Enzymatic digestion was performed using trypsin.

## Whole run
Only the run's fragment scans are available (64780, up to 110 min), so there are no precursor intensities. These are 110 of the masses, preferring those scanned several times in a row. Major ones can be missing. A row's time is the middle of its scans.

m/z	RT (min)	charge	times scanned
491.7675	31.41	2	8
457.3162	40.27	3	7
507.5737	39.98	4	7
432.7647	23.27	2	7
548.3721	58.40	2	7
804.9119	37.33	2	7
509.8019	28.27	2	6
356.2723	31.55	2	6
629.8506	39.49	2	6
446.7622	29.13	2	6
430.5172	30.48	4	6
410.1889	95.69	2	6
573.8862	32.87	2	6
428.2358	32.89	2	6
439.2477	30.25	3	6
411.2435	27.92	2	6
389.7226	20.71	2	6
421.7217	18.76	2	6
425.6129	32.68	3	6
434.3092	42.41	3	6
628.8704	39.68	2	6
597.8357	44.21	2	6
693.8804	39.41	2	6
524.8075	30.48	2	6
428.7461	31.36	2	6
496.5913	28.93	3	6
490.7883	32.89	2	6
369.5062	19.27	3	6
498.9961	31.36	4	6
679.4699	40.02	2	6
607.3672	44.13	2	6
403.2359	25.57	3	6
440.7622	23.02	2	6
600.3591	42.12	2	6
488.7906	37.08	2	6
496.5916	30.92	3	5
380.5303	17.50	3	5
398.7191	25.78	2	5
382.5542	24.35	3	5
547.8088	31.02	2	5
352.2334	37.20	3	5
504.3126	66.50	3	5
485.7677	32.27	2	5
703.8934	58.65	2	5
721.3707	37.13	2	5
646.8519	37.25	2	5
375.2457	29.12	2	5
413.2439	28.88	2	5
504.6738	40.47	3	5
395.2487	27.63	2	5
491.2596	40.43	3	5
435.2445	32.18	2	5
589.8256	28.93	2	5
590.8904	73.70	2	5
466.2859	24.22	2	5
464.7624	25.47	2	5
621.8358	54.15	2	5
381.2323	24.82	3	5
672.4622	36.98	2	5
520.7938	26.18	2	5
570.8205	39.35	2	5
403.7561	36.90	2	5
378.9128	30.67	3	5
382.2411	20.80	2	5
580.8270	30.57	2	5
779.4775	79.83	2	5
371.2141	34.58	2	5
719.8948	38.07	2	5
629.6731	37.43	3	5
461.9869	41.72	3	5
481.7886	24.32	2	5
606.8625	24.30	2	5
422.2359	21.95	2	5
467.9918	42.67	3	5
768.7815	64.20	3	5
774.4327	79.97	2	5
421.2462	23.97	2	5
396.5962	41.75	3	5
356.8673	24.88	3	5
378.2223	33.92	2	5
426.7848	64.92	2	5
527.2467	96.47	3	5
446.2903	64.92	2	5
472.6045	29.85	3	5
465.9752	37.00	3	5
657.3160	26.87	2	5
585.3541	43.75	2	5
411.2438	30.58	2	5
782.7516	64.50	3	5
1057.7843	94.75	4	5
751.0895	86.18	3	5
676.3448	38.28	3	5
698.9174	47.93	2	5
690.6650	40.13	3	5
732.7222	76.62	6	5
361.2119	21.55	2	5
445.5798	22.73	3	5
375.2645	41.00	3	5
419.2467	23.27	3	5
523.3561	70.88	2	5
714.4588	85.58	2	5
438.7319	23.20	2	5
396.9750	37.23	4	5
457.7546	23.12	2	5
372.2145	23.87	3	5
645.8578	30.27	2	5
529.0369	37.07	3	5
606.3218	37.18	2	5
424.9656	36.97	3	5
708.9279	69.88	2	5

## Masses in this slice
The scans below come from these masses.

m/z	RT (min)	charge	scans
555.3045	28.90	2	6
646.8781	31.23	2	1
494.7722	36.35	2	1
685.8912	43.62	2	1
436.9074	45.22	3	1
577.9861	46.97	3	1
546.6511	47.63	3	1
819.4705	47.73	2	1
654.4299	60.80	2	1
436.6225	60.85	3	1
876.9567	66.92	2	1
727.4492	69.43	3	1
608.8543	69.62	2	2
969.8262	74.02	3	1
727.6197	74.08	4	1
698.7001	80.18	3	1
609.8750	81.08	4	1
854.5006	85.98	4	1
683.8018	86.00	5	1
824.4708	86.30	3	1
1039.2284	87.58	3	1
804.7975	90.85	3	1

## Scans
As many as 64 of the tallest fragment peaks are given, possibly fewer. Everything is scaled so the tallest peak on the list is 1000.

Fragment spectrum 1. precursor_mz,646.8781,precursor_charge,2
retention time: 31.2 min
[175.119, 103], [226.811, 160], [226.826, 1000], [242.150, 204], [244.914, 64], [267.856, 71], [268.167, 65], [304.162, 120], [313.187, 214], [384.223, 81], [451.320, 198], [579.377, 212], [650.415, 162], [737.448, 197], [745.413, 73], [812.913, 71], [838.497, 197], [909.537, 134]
Potential peptides:
- LQAAATSAQK[+304.2071] | 99%
Identified fragments: 313.187: b3, 579.377: y2, 242.150: b2, 451.320: y1, 838.497: y5, 737.448: y4, 650.415: y3, 909.537: y6, 384.223: b4

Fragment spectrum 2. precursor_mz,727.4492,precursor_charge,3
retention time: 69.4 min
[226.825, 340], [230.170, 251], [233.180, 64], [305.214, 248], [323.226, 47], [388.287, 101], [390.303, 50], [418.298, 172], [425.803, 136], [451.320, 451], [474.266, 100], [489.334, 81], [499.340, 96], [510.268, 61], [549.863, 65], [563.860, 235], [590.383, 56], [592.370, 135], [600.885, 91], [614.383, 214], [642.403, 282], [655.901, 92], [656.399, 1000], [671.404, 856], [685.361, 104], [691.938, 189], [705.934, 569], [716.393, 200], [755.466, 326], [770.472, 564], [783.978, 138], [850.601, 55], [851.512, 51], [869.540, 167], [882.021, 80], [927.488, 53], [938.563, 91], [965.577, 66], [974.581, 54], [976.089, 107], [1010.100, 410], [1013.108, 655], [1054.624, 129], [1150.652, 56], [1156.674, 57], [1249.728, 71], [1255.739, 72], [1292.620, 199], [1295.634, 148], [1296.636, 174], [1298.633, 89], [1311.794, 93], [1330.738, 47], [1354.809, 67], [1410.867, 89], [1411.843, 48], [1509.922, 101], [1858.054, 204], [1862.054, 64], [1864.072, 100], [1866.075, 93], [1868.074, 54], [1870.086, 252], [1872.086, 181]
Potential peptides:
- [+304.2071]-LK[+304.2071]FEGQVVGYK[+304.2071] | 99%
Identified fragments: 656.399: b6^2, 671.404: y3, 705.934: b7^2, 770.472: y4, 451.320: y1, 755.466: b8^2, 305.214: tag ion, 563.860: b4^2, 614.383: y2, 418.298: b1, 869.540: y5, 783.978: b9^2, 425.803: b2^2, 592.370: b5^2, 1054.624: y7, 1509.922: b8, 499.340: b3^2, 1311.794: b6, 1410.867: b7, 882.021: y10^2, 850.601: b2, 390.303: a1, 1330.738: y9

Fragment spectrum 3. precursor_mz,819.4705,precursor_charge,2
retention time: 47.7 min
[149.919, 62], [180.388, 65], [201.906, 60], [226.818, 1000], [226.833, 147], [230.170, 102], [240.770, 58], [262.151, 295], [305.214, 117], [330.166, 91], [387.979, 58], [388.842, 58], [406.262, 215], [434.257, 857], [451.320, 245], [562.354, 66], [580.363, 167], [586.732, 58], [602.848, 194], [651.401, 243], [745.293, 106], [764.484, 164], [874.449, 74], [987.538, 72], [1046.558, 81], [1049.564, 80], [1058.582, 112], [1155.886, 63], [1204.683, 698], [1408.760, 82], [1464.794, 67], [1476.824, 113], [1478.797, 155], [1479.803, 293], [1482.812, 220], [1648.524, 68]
Potential peptides:
- [+304.2071]-EPGGTQLAEK[+304.2071] | 98%
Identified fragments: 434.257: b1, 1204.683: y9, 451.320: y1, 651.401: y3, 406.262: a1, 602.848: y9^2, 580.363: y2, 764.484: y4, 305.214: tag ion, 1058.582: b8, 874.449: b6, 987.538: b7, 562.354: y2-H2O

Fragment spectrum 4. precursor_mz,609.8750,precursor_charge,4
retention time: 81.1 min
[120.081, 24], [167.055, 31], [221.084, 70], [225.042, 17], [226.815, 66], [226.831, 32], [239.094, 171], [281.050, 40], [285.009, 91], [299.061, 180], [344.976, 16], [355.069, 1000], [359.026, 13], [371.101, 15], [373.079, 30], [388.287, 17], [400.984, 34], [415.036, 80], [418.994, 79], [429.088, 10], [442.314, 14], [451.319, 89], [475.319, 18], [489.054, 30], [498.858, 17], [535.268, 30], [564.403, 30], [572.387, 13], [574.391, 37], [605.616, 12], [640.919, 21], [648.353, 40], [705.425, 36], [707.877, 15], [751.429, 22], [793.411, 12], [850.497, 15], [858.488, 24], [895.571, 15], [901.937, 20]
Potential peptides:
- [+304.2071]-DDIPLLANHFLK[+304.2071]K[+304.2071] | 85%
Identified fragments: 451.319: y1, 648.353: b3, 535.268: b2, 858.488: b5, 120.081: imm. F, 640.919: y5^2, 498.858: y3^2, 442.314: y2^2, 572.387: y4^2, 605.616: precursor-NH3^4

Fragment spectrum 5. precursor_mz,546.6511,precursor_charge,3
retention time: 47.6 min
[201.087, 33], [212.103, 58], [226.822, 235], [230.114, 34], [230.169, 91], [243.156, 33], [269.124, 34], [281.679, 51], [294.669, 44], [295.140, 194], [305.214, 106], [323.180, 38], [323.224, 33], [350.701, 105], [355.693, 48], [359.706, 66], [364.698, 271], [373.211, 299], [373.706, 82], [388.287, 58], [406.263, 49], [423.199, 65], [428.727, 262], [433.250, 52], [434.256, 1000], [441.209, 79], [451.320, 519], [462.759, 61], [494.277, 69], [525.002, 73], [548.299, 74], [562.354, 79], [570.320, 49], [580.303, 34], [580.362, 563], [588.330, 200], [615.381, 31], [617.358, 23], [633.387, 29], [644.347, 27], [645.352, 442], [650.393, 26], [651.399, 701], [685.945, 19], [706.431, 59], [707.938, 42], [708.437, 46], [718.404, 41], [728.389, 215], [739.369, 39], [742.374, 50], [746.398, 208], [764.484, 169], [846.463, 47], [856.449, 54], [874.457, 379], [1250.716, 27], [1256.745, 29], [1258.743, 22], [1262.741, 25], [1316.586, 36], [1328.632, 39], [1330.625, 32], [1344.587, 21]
The same neutral mass as scan 3, in a different charge state and at about the same time. Shared peaks include that scan's b1, b6, y1, y2, y3 and y4.
Potential peptides:
- [+304.2071]-EPGGTQLAEK[+304.2071] | 99%
Identified fragments: 434.256: b1, 651.399: y3, 580.362: y2, 451.320: y1, 645.352: b4, 874.457: b6, 728.389: b5-H2O, 746.398: b5, 588.330: b3, 764.484: y4, 305.214: tag ion, 441.209: internal-PGGTQ, 562.354: y2-H2O, 212.103: internal-PGG, 856.449: b6-H2O, 281.679: y2-H2O^2, 406.263: a1, 570.320: b3-H2O, 846.463: a6, 718.404: a5, 230.114: internal-TQ, 201.087: internal-AE, 633.387: y3-H2O, 617.358: a4

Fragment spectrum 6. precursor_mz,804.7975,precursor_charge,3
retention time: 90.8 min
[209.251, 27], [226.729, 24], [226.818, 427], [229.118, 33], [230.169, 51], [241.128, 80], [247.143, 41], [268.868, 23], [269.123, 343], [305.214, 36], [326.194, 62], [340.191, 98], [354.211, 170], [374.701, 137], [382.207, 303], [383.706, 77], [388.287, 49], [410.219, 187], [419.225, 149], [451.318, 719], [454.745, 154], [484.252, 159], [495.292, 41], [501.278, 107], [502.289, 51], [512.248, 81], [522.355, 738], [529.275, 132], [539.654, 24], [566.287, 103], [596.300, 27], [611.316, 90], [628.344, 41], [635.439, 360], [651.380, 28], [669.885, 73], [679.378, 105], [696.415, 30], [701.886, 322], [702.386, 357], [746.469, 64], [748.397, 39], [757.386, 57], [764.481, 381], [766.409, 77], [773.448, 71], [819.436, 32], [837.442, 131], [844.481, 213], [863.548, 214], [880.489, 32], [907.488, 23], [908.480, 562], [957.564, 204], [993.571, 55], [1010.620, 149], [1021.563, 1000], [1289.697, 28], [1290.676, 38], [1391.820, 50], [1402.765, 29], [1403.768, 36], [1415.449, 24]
Potential peptides:
- [+304.2071]-M[+15.9949]NLSAALPGNLFVELAK[+304.2071] | 99%
Identified fragments: 1021.563: b7, 522.355: y2, 451.318: y1, 908.480: b6, 764.481: y4, 635.439: y3, 269.123: internal-PGN, 382.207: internal-LPGN, 863.548: y5, 844.481: b6-CH4SO, 957.564: b7-CH4SO, 1010.620: y6, 529.275: internal-PGNLF, 837.442: b5, 679.378: b3, 566.287: b2, 766.409: b4, 773.448: b5-CH4SO, 746.469: y4-H2O, 993.571: a7, 1391.820: y10, 247.143: internal-FV, 628.344: internal-PGNLFV, 748.397: b4-H2O, 305.214: tag ion, 1403.768: b11+i, 229.118: internal-VE, 819.436: b5-H2O, 880.489: a6, 696.415: y10^2, 1402.765: b11, 651.380: a3

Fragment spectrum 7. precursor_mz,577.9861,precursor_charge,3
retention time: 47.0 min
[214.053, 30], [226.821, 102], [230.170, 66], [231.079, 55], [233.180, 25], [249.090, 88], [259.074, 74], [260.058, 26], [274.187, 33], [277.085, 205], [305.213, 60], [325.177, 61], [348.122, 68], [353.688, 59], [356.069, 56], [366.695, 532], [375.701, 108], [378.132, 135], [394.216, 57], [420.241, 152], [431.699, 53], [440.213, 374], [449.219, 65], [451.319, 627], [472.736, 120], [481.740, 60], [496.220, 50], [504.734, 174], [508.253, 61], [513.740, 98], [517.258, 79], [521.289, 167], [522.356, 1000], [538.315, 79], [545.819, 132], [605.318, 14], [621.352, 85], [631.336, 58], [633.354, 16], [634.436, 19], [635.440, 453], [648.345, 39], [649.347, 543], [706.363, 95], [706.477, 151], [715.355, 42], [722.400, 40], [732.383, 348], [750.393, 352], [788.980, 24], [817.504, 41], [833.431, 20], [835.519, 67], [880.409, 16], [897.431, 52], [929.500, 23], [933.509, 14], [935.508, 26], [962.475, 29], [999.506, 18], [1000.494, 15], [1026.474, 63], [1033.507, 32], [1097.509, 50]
Potential peptides:
- [+304.2071]-DTQTM[+15.9949]EALAK[+304.2071] | 99%
Identified fragments: 522.356: y2, 451.319: y1, 649.347: b3, 635.440: y3, 750.393: b4, 732.383: b4-H2O, 277.085: internal-M[+15.9949]E, 521.289: b2, 420.241: b1, 706.477: y4, 378.132: internal-TM[+15.9949]E, 249.090: internal-TM[+15.9949], 621.352: a3, 259.074: internal-M[+15.9949]E-H2O, 348.122: internal-M[+15.9949]EA, 835.519: y5, 1026.474: b6, 305.213: tag ion, 631.336: b3-H2O, 231.079: internal-TM[+15.9949]-H2O, 897.431: b5, 1097.509: b7, 817.504: y5-H2O, 722.400: a4, 648.345: y9-NH3^2, 1033.507: b7-CH4SO, 962.475: b6-CH4SO, 833.431: b5-CH4SO, 880.409: b5-NH3

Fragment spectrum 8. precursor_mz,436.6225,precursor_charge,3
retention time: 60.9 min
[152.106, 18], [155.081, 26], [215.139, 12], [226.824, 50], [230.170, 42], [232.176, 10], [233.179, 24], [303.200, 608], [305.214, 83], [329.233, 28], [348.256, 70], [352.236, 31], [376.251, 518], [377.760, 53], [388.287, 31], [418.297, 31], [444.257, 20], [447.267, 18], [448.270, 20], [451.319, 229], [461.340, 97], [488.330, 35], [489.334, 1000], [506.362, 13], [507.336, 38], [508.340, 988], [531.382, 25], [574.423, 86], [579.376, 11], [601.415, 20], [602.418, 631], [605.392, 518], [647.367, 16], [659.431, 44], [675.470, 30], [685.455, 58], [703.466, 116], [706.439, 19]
Potential peptides:
- [+304.2071]-ALLTPGK[+304.2071] | 65%
- [+304.2071]-AILTPGK[+304.2071] | 35%
The I/L forms fit the peaks equally well.
Identified fragments (first sequence): 489.334: b2, 508.340: y2, 602.418: b3, 303.200: y3^2, 376.251: b1, 605.392: y3, 451.319: y1, 703.466: b4, 461.340: a2, 574.423: a3, 305.214: tag ion, 348.256: a1, 685.455: b4-H2O, 675.470: a4, 155.081: internal-PG, 706.439: y4, 215.139: internal-LT

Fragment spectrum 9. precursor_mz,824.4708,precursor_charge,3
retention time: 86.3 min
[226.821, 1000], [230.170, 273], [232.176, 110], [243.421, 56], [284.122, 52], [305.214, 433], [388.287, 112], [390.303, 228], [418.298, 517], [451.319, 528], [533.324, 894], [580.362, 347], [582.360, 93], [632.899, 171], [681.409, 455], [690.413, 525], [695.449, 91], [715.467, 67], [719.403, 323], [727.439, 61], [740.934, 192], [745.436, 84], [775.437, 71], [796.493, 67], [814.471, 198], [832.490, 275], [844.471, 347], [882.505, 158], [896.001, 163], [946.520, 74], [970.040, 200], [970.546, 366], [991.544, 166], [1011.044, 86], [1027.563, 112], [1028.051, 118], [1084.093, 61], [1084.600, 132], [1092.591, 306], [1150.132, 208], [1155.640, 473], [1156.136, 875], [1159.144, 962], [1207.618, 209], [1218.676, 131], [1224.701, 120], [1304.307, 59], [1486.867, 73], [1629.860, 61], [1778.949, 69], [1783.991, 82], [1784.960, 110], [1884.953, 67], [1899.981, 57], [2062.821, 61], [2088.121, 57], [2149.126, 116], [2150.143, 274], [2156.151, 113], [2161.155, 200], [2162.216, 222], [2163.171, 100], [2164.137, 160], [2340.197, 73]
Potential peptides:
- [+304.2071]-IDWLK[+304.2071]DTFYTEK[+304.2071] | 99%
Identified fragments: 533.324: b2, 451.319: y1, 690.413: b6^2, 418.298: b1, 681.409: y3, 305.214: tag ion, 970.546: y10^2+i, 580.362: y2, 844.471: y4, 719.403: b3, 1092.591: y6, 832.490: b4, 390.303: a1, 1207.618: y7, 970.040: y10^2, 814.471: b8^2, 740.934: b7^2, 632.899: b5^2, 991.544: y5, 896.001: b9^2, 1027.563: y11^2, 1011.044: b11^2, 946.520: b10^2

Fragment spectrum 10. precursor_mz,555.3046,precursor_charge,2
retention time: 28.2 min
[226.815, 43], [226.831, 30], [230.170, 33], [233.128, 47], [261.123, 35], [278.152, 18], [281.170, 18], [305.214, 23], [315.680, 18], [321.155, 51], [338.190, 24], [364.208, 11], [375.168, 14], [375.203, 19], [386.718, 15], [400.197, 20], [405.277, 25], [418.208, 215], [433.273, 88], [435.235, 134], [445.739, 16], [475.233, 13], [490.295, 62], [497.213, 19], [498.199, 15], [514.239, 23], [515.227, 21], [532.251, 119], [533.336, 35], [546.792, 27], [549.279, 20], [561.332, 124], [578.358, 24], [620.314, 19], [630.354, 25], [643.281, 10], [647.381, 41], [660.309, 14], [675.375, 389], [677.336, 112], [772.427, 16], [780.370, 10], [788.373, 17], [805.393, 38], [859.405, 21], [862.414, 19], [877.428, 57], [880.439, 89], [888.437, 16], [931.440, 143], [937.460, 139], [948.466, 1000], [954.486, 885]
Potential peptides:
- [+304.2071]-QGANPYR | 99%
Identified fragments: 675.375: b4, 418.208: y3-NH3, 435.235: y3, 561.332: b3, 532.251: y4-NH3, 677.336: y6, 433.273: b1, 490.295: b2, 321.155: y2-NH3, 647.381: a4, 533.336: a3, 546.792: precursor-NH3^2, 405.277: a1, 305.214: tag ion, 549.279: y4, 620.314: y5, 772.427: b5, 375.168: internal-NPY, 660.309: y6-NH3

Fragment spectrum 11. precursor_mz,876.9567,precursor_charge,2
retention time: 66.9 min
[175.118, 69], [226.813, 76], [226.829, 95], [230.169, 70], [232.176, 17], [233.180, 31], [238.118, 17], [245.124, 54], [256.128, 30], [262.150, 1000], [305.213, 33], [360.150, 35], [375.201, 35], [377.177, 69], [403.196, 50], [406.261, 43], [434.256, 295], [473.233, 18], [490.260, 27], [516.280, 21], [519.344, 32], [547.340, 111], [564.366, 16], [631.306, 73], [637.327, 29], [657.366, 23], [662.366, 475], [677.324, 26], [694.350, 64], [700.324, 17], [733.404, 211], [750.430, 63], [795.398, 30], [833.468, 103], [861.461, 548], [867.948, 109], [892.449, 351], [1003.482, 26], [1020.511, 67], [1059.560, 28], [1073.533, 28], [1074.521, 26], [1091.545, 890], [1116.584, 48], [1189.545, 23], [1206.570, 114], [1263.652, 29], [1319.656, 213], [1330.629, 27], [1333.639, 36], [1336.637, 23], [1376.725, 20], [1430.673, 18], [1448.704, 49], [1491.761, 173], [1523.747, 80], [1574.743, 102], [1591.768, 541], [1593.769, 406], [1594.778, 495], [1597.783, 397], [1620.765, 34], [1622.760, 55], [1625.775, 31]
Potential peptides:
- [+304.2071]-ELDAQPTGFLDSR | 99%
Identified fragments: 262.150: y2, 1091.545: y10, 861.461: b5, 662.366: b3, 892.449: y8, 434.256: b1, 1319.656: y12, 733.404: b4, 1491.761: b11, 1206.570: y11, 547.340: b2, 867.948: precursor-H2O^2, 833.468: a5, 631.306: internal-PTGFLD, 377.177: y3, 175.118: y1, 1020.511: y9, 694.350: y6, 245.124: y2-NH3, 403.196: internal-PTGF, 1116.584: b8, 406.261: a1, 360.150: y3-NH3, 305.213: tag ion, 519.344: a2, 256.128: internal-PTG, 795.398: y7, 1263.652: b9, 637.327: y5, 1059.560: b7, 1073.533: y10-H2O, 490.260: y4, 1074.521: y10-NH3, 677.324: y6-NH3, 1003.482: y9-NH3, 1189.545: y11-NH3, 516.280: internal-PTGFL, 1376.725: b10, 473.233: y4-NH3, 238.118: internal-PTG-H2O

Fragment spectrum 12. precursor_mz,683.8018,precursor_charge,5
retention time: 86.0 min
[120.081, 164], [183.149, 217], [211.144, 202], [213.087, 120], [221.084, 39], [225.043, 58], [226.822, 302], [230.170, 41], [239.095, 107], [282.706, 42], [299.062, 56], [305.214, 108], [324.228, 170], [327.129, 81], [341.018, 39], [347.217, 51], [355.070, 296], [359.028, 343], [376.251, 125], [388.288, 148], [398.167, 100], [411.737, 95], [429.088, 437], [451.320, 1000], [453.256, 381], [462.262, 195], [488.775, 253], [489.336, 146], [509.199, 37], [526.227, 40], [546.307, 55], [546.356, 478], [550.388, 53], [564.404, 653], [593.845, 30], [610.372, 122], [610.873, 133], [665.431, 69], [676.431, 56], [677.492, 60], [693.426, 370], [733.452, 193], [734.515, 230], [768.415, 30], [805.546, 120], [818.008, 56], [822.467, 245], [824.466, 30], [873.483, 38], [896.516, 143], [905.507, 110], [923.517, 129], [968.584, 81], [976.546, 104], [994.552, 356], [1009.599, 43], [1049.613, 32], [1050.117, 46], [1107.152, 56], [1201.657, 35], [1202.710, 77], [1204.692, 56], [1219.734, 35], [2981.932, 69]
Potential peptides:
- [+304.2071]-ALGFETAPILYGGSVK[+304.2071]PDNAAGLIK[+304.2071] | 99%
Identified fragments: 451.320: y1, 564.404: y2, 546.356: b3, 693.426: b4, 994.552: b7, 822.467: b5, 734.515: y4, 183.149: internal-PI-CO, 211.144: internal-PI, 324.228: internal-PIL, 120.081: imm. F, 489.336: b2, 923.517: b6, 376.251: b1, 805.546: y5, 213.087: internal-PD, 905.507: b6-H2O, 305.214: tag ion, 976.546: b7-H2O, 398.167: internal-PDNA, 327.129: internal-PDN, 1202.710: y9, 665.431: a4, 677.492: y3, 676.431: internal-GSVK[+304.2071], 818.008: y10^2, 1107.152: b16^2, 1204.692: b9, 1050.117: y15^2+i, 282.706: y2^2, 526.227: internal-PDNAAG, 1049.613: y15^2

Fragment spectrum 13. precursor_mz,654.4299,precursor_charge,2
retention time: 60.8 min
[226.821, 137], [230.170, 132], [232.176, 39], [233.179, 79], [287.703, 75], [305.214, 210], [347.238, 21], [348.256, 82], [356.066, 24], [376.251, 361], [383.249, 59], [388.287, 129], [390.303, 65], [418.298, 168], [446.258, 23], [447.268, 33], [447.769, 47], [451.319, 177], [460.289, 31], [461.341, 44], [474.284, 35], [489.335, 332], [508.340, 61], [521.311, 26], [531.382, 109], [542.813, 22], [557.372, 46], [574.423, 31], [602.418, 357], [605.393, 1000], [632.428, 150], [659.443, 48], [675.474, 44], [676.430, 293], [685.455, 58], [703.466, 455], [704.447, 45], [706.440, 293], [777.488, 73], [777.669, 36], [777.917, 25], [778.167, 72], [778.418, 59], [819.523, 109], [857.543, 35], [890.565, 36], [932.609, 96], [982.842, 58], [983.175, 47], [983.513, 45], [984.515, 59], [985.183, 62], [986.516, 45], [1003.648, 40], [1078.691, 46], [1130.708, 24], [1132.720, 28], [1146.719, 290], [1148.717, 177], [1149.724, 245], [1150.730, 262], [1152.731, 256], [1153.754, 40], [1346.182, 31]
Potential peptides:
- [+304.2071]-ALLTPGK[+304.2071] | 65%
- [+304.2071]-AILTPGK[+304.2071] | 35%
The I/L forms fit the peaks equally well.
Identified fragments (first sequence): 605.393: y3, 703.466: b4, 376.251: b1, 602.418: b3, 489.335: b2, 706.440: y4, 305.214: tag ion, 451.319: y1, 819.523: y5, 932.609: y6, 348.256: a1, 508.340: y2, 685.455: b4-H2O, 675.474: a4, 461.341: a2, 857.543: b6, 574.423: a3

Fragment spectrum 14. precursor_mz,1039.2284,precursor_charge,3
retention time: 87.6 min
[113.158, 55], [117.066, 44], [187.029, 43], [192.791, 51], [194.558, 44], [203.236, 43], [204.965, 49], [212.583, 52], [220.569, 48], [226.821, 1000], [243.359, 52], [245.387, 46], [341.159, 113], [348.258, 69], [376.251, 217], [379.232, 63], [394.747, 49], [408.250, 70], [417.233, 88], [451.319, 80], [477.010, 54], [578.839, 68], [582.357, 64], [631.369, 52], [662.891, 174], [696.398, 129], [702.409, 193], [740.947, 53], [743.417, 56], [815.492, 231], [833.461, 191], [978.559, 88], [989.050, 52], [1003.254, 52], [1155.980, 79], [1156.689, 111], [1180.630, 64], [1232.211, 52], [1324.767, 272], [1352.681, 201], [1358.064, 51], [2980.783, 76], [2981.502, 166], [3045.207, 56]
Potential peptides:
- [+304.2071]-APGTAIYMAGDPWGVPAPLLHNMK[+304.2071] | 99%
Identified fragments: 1324.767: y9, 815.492: b6, 376.251: b1, 1352.681: b11, 702.409: b5, 833.461: y4, 662.891: y9^2, 696.398: y3, 341.159: internal-PWG, 1156.689: y7, 978.559: b7, 417.233: y4^2, 451.319: y1, 348.258: a1, 578.839: y7^2, 1180.630: b9, 582.357: y2, 379.232: internal-PAPL, 631.369: b4

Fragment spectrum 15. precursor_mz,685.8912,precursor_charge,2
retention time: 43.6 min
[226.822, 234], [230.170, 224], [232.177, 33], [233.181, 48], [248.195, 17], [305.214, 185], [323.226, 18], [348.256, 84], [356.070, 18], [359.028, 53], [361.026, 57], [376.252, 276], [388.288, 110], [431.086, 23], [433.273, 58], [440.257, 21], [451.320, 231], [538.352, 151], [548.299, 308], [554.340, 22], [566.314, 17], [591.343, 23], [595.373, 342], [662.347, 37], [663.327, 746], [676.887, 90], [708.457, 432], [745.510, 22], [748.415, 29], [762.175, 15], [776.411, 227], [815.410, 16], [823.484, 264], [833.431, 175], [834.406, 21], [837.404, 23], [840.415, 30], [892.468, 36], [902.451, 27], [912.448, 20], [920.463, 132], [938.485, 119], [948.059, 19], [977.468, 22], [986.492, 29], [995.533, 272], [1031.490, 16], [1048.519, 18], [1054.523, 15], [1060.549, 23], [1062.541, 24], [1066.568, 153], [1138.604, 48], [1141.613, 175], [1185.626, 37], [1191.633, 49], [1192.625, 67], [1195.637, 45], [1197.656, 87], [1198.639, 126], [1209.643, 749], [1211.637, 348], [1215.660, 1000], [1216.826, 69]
Potential peptides:
- [+304.2071]-AGDDLGSK[+304.2071] | 99%
Identified fragments: 663.327: b4, 708.457: y4, 595.373: y3, 548.299: b3, 376.252: b1, 995.533: y7, 823.484: y5, 451.320: y1, 776.411: b5, 305.214: tag ion, 833.431: b6, 538.352: y2, 920.463: b7, 676.887: precursor-H2O^2, 348.256: a1, 433.273: b2, 892.468: a7, 748.415: a5, 902.451: b7-H2O

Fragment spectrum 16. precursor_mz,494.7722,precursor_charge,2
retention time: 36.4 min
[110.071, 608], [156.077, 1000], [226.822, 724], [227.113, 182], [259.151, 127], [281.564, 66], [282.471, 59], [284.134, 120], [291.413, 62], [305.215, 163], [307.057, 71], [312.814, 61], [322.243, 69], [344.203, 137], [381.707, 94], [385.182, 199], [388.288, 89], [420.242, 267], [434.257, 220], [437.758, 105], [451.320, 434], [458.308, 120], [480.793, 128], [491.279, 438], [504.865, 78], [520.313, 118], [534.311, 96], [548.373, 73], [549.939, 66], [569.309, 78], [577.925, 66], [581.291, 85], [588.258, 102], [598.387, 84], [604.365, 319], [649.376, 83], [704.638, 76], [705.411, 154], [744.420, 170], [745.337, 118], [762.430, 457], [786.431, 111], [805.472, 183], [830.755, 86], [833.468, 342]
Potential peptides:
- [+304.2071]-DALTGAH | 99%
Identified fragments: 156.077: y1, 110.071: imm. H, 762.430: b5, 491.279: b2, 833.468: b6, 604.365: b3, 420.242: b1, 385.182: y4, 805.472: a6, 227.113: y2, 744.420: b5-H2O, 305.215: tag ion, 705.411: b4, 284.134: y3, 569.309: y6

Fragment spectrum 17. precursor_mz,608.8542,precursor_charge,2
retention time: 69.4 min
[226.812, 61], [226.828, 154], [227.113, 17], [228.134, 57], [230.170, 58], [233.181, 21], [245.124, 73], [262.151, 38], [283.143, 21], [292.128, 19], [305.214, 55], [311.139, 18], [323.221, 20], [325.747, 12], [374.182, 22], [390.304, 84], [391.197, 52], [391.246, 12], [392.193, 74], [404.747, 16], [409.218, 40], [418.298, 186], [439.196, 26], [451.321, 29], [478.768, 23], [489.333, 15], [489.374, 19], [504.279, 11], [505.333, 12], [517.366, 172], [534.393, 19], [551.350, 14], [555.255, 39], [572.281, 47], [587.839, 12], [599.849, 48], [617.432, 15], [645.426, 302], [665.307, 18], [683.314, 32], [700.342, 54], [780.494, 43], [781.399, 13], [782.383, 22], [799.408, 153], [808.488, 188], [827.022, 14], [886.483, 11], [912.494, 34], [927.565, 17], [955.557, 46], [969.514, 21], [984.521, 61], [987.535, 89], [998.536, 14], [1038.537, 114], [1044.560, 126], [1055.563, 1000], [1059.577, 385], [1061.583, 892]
Potential peptides:
- [+304.2071]-IVQYFSR | 90%
- [+304.2071]-LVQYFSR | 5%
The I/L forms fit the peaks equally well.
Identified fragments (first sequence): 645.426: b3, 808.488: b4, 418.298: b1, 517.366: b2, 799.408: y6, 390.304: a1, 392.193: y3-NH3, 245.124: y2-NH3, 305.214: tag ion, 700.342: y5, 391.197: internal-VQY, 599.849: precursor-H2O^2, 572.281: y4, 955.557: b5, 780.494: a4, 409.218: y3, 555.255: y4-NH3, 262.151: y2, 683.314: y5-NH3, 439.196: internal-QYF, 782.383: y6-NH3, 489.374: a2, 927.565: a5, 617.432: a3, 781.399: y6-H2O

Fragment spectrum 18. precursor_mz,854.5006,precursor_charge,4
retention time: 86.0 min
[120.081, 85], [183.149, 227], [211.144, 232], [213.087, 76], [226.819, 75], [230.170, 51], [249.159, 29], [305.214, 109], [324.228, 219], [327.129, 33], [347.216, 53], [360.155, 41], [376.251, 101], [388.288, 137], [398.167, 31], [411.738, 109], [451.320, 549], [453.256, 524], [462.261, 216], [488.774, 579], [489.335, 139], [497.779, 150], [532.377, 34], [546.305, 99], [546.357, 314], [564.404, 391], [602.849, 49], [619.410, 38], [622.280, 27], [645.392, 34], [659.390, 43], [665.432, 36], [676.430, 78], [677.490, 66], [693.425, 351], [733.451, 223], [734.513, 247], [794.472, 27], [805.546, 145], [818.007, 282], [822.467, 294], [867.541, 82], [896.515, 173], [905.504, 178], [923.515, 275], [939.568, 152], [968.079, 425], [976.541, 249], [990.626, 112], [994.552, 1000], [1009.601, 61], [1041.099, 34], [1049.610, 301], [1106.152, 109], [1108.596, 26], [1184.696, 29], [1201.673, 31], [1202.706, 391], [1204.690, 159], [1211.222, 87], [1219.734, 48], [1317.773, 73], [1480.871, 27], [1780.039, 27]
Same neutral mass as scan 12, in a different charge state and at about the same time. Shared peaks include scan 12's y1, y2, y3, y4, y5, y9, y10^2 and y15^2.
Potential peptides:
- [+304.2071]-ALGFETAPILYGGSVK[+304.2071]PDNAAGLIK[+304.2071] | 99%
Identified fragments: 994.552: b7, 451.320: y1, 968.079: y14^2, 1202.706: y9, 564.404: y2, 693.425: b4, 546.357: b3, 1049.610: y15^2, 822.467: b5, 818.007: y10^2, 923.515: b6, 976.541: b7-H2O, 734.513: y4, 211.144: internal-PI, 183.149: internal-PI-CO, 324.228: internal-PIL, 905.504: b6-H2O, 1204.690: b9, 939.568: y13^2, 805.546: y5, 489.335: b2, 990.626: y7, 1106.152: y16^2, 305.214: tag ion, 376.251: b1, 1211.222: y18^2, 120.081: imm. F, 867.541: y11^2, 676.430: internal-GSVK[+304.2071], 213.087: internal-PD, 1317.773: b10, 677.490: y3, 619.410: internal-SVK[+304.2071], 665.432: a4, 532.377: internal-VK[+304.2071], 645.392: internal-K[+304.2071]PD, 1041.099: y15-NH3^2, 327.129: internal-PDN, 398.167: internal-PDNA, 1184.696: y9-H2O, 794.472: a5

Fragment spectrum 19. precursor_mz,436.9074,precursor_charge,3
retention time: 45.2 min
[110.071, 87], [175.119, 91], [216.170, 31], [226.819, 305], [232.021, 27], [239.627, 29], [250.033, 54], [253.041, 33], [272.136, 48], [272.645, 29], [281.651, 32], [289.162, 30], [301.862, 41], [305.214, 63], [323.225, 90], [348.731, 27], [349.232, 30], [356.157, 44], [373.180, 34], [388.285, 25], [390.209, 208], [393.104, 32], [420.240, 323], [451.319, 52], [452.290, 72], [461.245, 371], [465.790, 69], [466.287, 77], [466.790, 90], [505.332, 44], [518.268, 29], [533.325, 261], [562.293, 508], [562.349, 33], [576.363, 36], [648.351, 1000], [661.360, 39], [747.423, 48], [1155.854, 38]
Potential peptides:
- [+304.2071]-DLDVTATNR | 99%
Identified fragments: 648.351: b3, 562.293: y5, 461.245: y4, 420.240: b1, 533.325: b2, 390.209: y3, 175.119: y1, 305.214: tag ion, 272.136: y2-NH3, 747.423: b4, 505.332: a2, 661.360: y6, 373.180: y3-NH3, 281.651: y5^2, 289.162: y2, 272.645: y5-H2O^2

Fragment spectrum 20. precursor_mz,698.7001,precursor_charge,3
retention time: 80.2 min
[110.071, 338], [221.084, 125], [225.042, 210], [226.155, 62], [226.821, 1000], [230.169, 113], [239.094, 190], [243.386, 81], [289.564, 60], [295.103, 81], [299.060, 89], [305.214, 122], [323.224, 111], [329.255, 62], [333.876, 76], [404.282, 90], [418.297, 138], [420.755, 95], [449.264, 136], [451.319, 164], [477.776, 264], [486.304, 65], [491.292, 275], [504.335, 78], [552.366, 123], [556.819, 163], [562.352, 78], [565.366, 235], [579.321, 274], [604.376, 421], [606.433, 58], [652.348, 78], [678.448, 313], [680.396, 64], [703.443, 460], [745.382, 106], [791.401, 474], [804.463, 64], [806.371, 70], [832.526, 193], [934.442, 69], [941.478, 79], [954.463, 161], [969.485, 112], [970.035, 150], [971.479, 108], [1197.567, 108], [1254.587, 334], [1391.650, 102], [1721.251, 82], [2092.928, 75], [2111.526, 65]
Potential peptides:
- [+304.2071]-WIVHGGWYPDYQLR | 99%
Identified fragments: 791.401: y6, 703.443: b3, 604.376: b2, 110.071: imm. H, 1254.587: y10, 491.292: b1, 579.321: y4, 477.776: b6^2, 954.463: y7, 449.264: b5^2, 305.214: tag ion, 1197.567: y9, 1391.650: y11, 420.755: b4^2, 652.348: b8^2

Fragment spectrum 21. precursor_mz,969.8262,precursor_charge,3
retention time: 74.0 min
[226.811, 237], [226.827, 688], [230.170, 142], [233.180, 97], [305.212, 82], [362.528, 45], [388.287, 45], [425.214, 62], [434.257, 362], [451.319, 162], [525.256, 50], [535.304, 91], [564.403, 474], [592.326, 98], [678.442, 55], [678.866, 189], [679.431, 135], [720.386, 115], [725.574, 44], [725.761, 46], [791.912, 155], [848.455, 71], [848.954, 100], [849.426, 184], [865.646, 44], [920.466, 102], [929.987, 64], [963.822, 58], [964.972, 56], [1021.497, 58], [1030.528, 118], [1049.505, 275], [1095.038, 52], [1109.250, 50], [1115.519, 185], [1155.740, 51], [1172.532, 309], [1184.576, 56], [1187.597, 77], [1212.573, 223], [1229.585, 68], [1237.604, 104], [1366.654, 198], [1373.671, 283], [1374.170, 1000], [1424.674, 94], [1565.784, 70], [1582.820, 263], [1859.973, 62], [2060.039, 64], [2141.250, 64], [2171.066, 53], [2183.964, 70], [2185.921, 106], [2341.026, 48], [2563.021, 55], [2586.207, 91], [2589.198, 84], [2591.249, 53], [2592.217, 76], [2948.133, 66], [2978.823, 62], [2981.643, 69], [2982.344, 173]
Potential peptides:
- [+304.2071]-ETGQEAEYLPEGYRWDDLK[+304.2071] | 99%
Identified fragments: 564.403: y2, 434.257: b1, 1172.532: b17^2, 1049.505: b7, 1582.820: y10, 1212.573: b8, 678.866: y8^2, 849.426: b5, 451.319: y1, 791.912: y10^2, 679.431: y3, 720.386: b4, 1237.604: y18^2, 920.466: b6, 848.954: y11^2+i, 592.326: b3, 535.304: b2, 305.212: tag ion, 848.455: y11^2, 1565.784: y10-NH3, 929.987: y12^2, 963.822: precursor-H2O^3, 1184.576: a8, 2171.066: y15-NH3

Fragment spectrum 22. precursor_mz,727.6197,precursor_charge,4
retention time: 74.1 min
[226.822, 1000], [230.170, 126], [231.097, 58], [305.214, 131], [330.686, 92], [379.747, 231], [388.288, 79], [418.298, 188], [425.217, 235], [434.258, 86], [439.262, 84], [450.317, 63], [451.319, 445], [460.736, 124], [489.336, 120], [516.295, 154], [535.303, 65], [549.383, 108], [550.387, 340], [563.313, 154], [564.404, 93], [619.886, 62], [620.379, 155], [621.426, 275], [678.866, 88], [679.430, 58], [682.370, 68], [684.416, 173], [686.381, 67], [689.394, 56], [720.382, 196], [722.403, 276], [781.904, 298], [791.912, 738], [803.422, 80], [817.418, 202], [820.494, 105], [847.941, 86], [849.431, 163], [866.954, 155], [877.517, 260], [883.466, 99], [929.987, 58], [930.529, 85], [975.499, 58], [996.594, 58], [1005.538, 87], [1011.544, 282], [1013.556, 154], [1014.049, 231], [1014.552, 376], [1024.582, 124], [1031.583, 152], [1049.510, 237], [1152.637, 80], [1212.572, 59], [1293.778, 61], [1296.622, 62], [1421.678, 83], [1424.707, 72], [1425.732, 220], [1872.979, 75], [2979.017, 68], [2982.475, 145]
Same neutral mass as scan 21, in a different charge state and at about the same time. Recurring here: scan 21's b7, b8, y1, y2, y3, y8^2, y10^2 and y12^2.
Potential peptides:
- [+304.2071]-ETGQEAEYLPEGYRWDDLK[+304.2071] | 99%
Identified fragments: 791.912: y10^2, 451.319: y1, 1049.510: b7, 720.382: b4, 849.431: b5, 305.214: tag ion, 564.404: y2, 678.866: y8^2, 434.258: b1, 535.303: b2, 1212.572: b8, 929.987: y12^2, 679.430: y3
Probable co-eluting peptide: [+304.2071]-LAMSLGFQTGDHAVK[+304.2071], 3+, precursor 728.41. Ions: 489.336: b2, 550.387: y2, 620.379: b3, 621.426: y3, 820.494: b5, 877.517: b6, 930.529: y6, 1024.582: b7, 1031.583: y7, 1152.637: b8, 1425.732: b11

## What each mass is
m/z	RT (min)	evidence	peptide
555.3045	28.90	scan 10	[+304.2071]-QGANPYR
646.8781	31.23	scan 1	LQAAATSAQK[+304.2071]
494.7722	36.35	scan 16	[+304.2071]-DALTGAH
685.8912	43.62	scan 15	[+304.2071]-AGDDLGSK[+304.2071]
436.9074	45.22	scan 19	[+304.2071]-DLDVTATNR
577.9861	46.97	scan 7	[+304.2071]-DTQTM[+15.9949]EALAK[+304.2071]
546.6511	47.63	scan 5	[+304.2071]-EPGGTQLAEK[+304.2071]
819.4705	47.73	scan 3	[+304.2071]-EPGGTQLAEK[+304.2071]
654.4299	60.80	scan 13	[+304.2071]-ALLTPGK[+304.2071] (I or L uncertain)
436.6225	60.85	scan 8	[+304.2071]-ALLTPGK[+304.2071] (I or L uncertain)
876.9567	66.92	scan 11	[+304.2071]-ELDAQPTGFLDSR
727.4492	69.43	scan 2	[+304.2071]-LK[+304.2071]FEGQVVGYK[+304.2071]
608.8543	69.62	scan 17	[+304.2071]-IVQYFSR
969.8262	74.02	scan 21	[+304.2071]-ETGQEAEYLPEGYRWDDLK[+304.2071]
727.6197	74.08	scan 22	[+304.2071]-ETGQEAEYLPEGYRWDDLK[+304.2071]
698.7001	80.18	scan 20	[+304.2071]-WIVHGGWYPDYQLR
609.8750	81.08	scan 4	[+304.2071]-DDIPLLANHFLK[+304.2071]K[+304.2071]
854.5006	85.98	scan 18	[+304.2071]-ALGFETAPILYGGSVK[+304.2071]PDNAAGLIK[+304.2071]
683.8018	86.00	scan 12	[+304.2071]-ALGFETAPILYGGSVK[+304.2071]PDNAAGLIK[+304.2071]
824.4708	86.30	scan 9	[+304.2071]-IDWLK[+304.2071]DTFYTEK[+304.2071]
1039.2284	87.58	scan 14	[+304.2071]-APGTAIYMAGDPWGVPAPLLHNMK[+304.2071]
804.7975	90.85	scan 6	[+304.2071]-M[+15.9949]NLSAALPGNLFVELAK[+304.2071]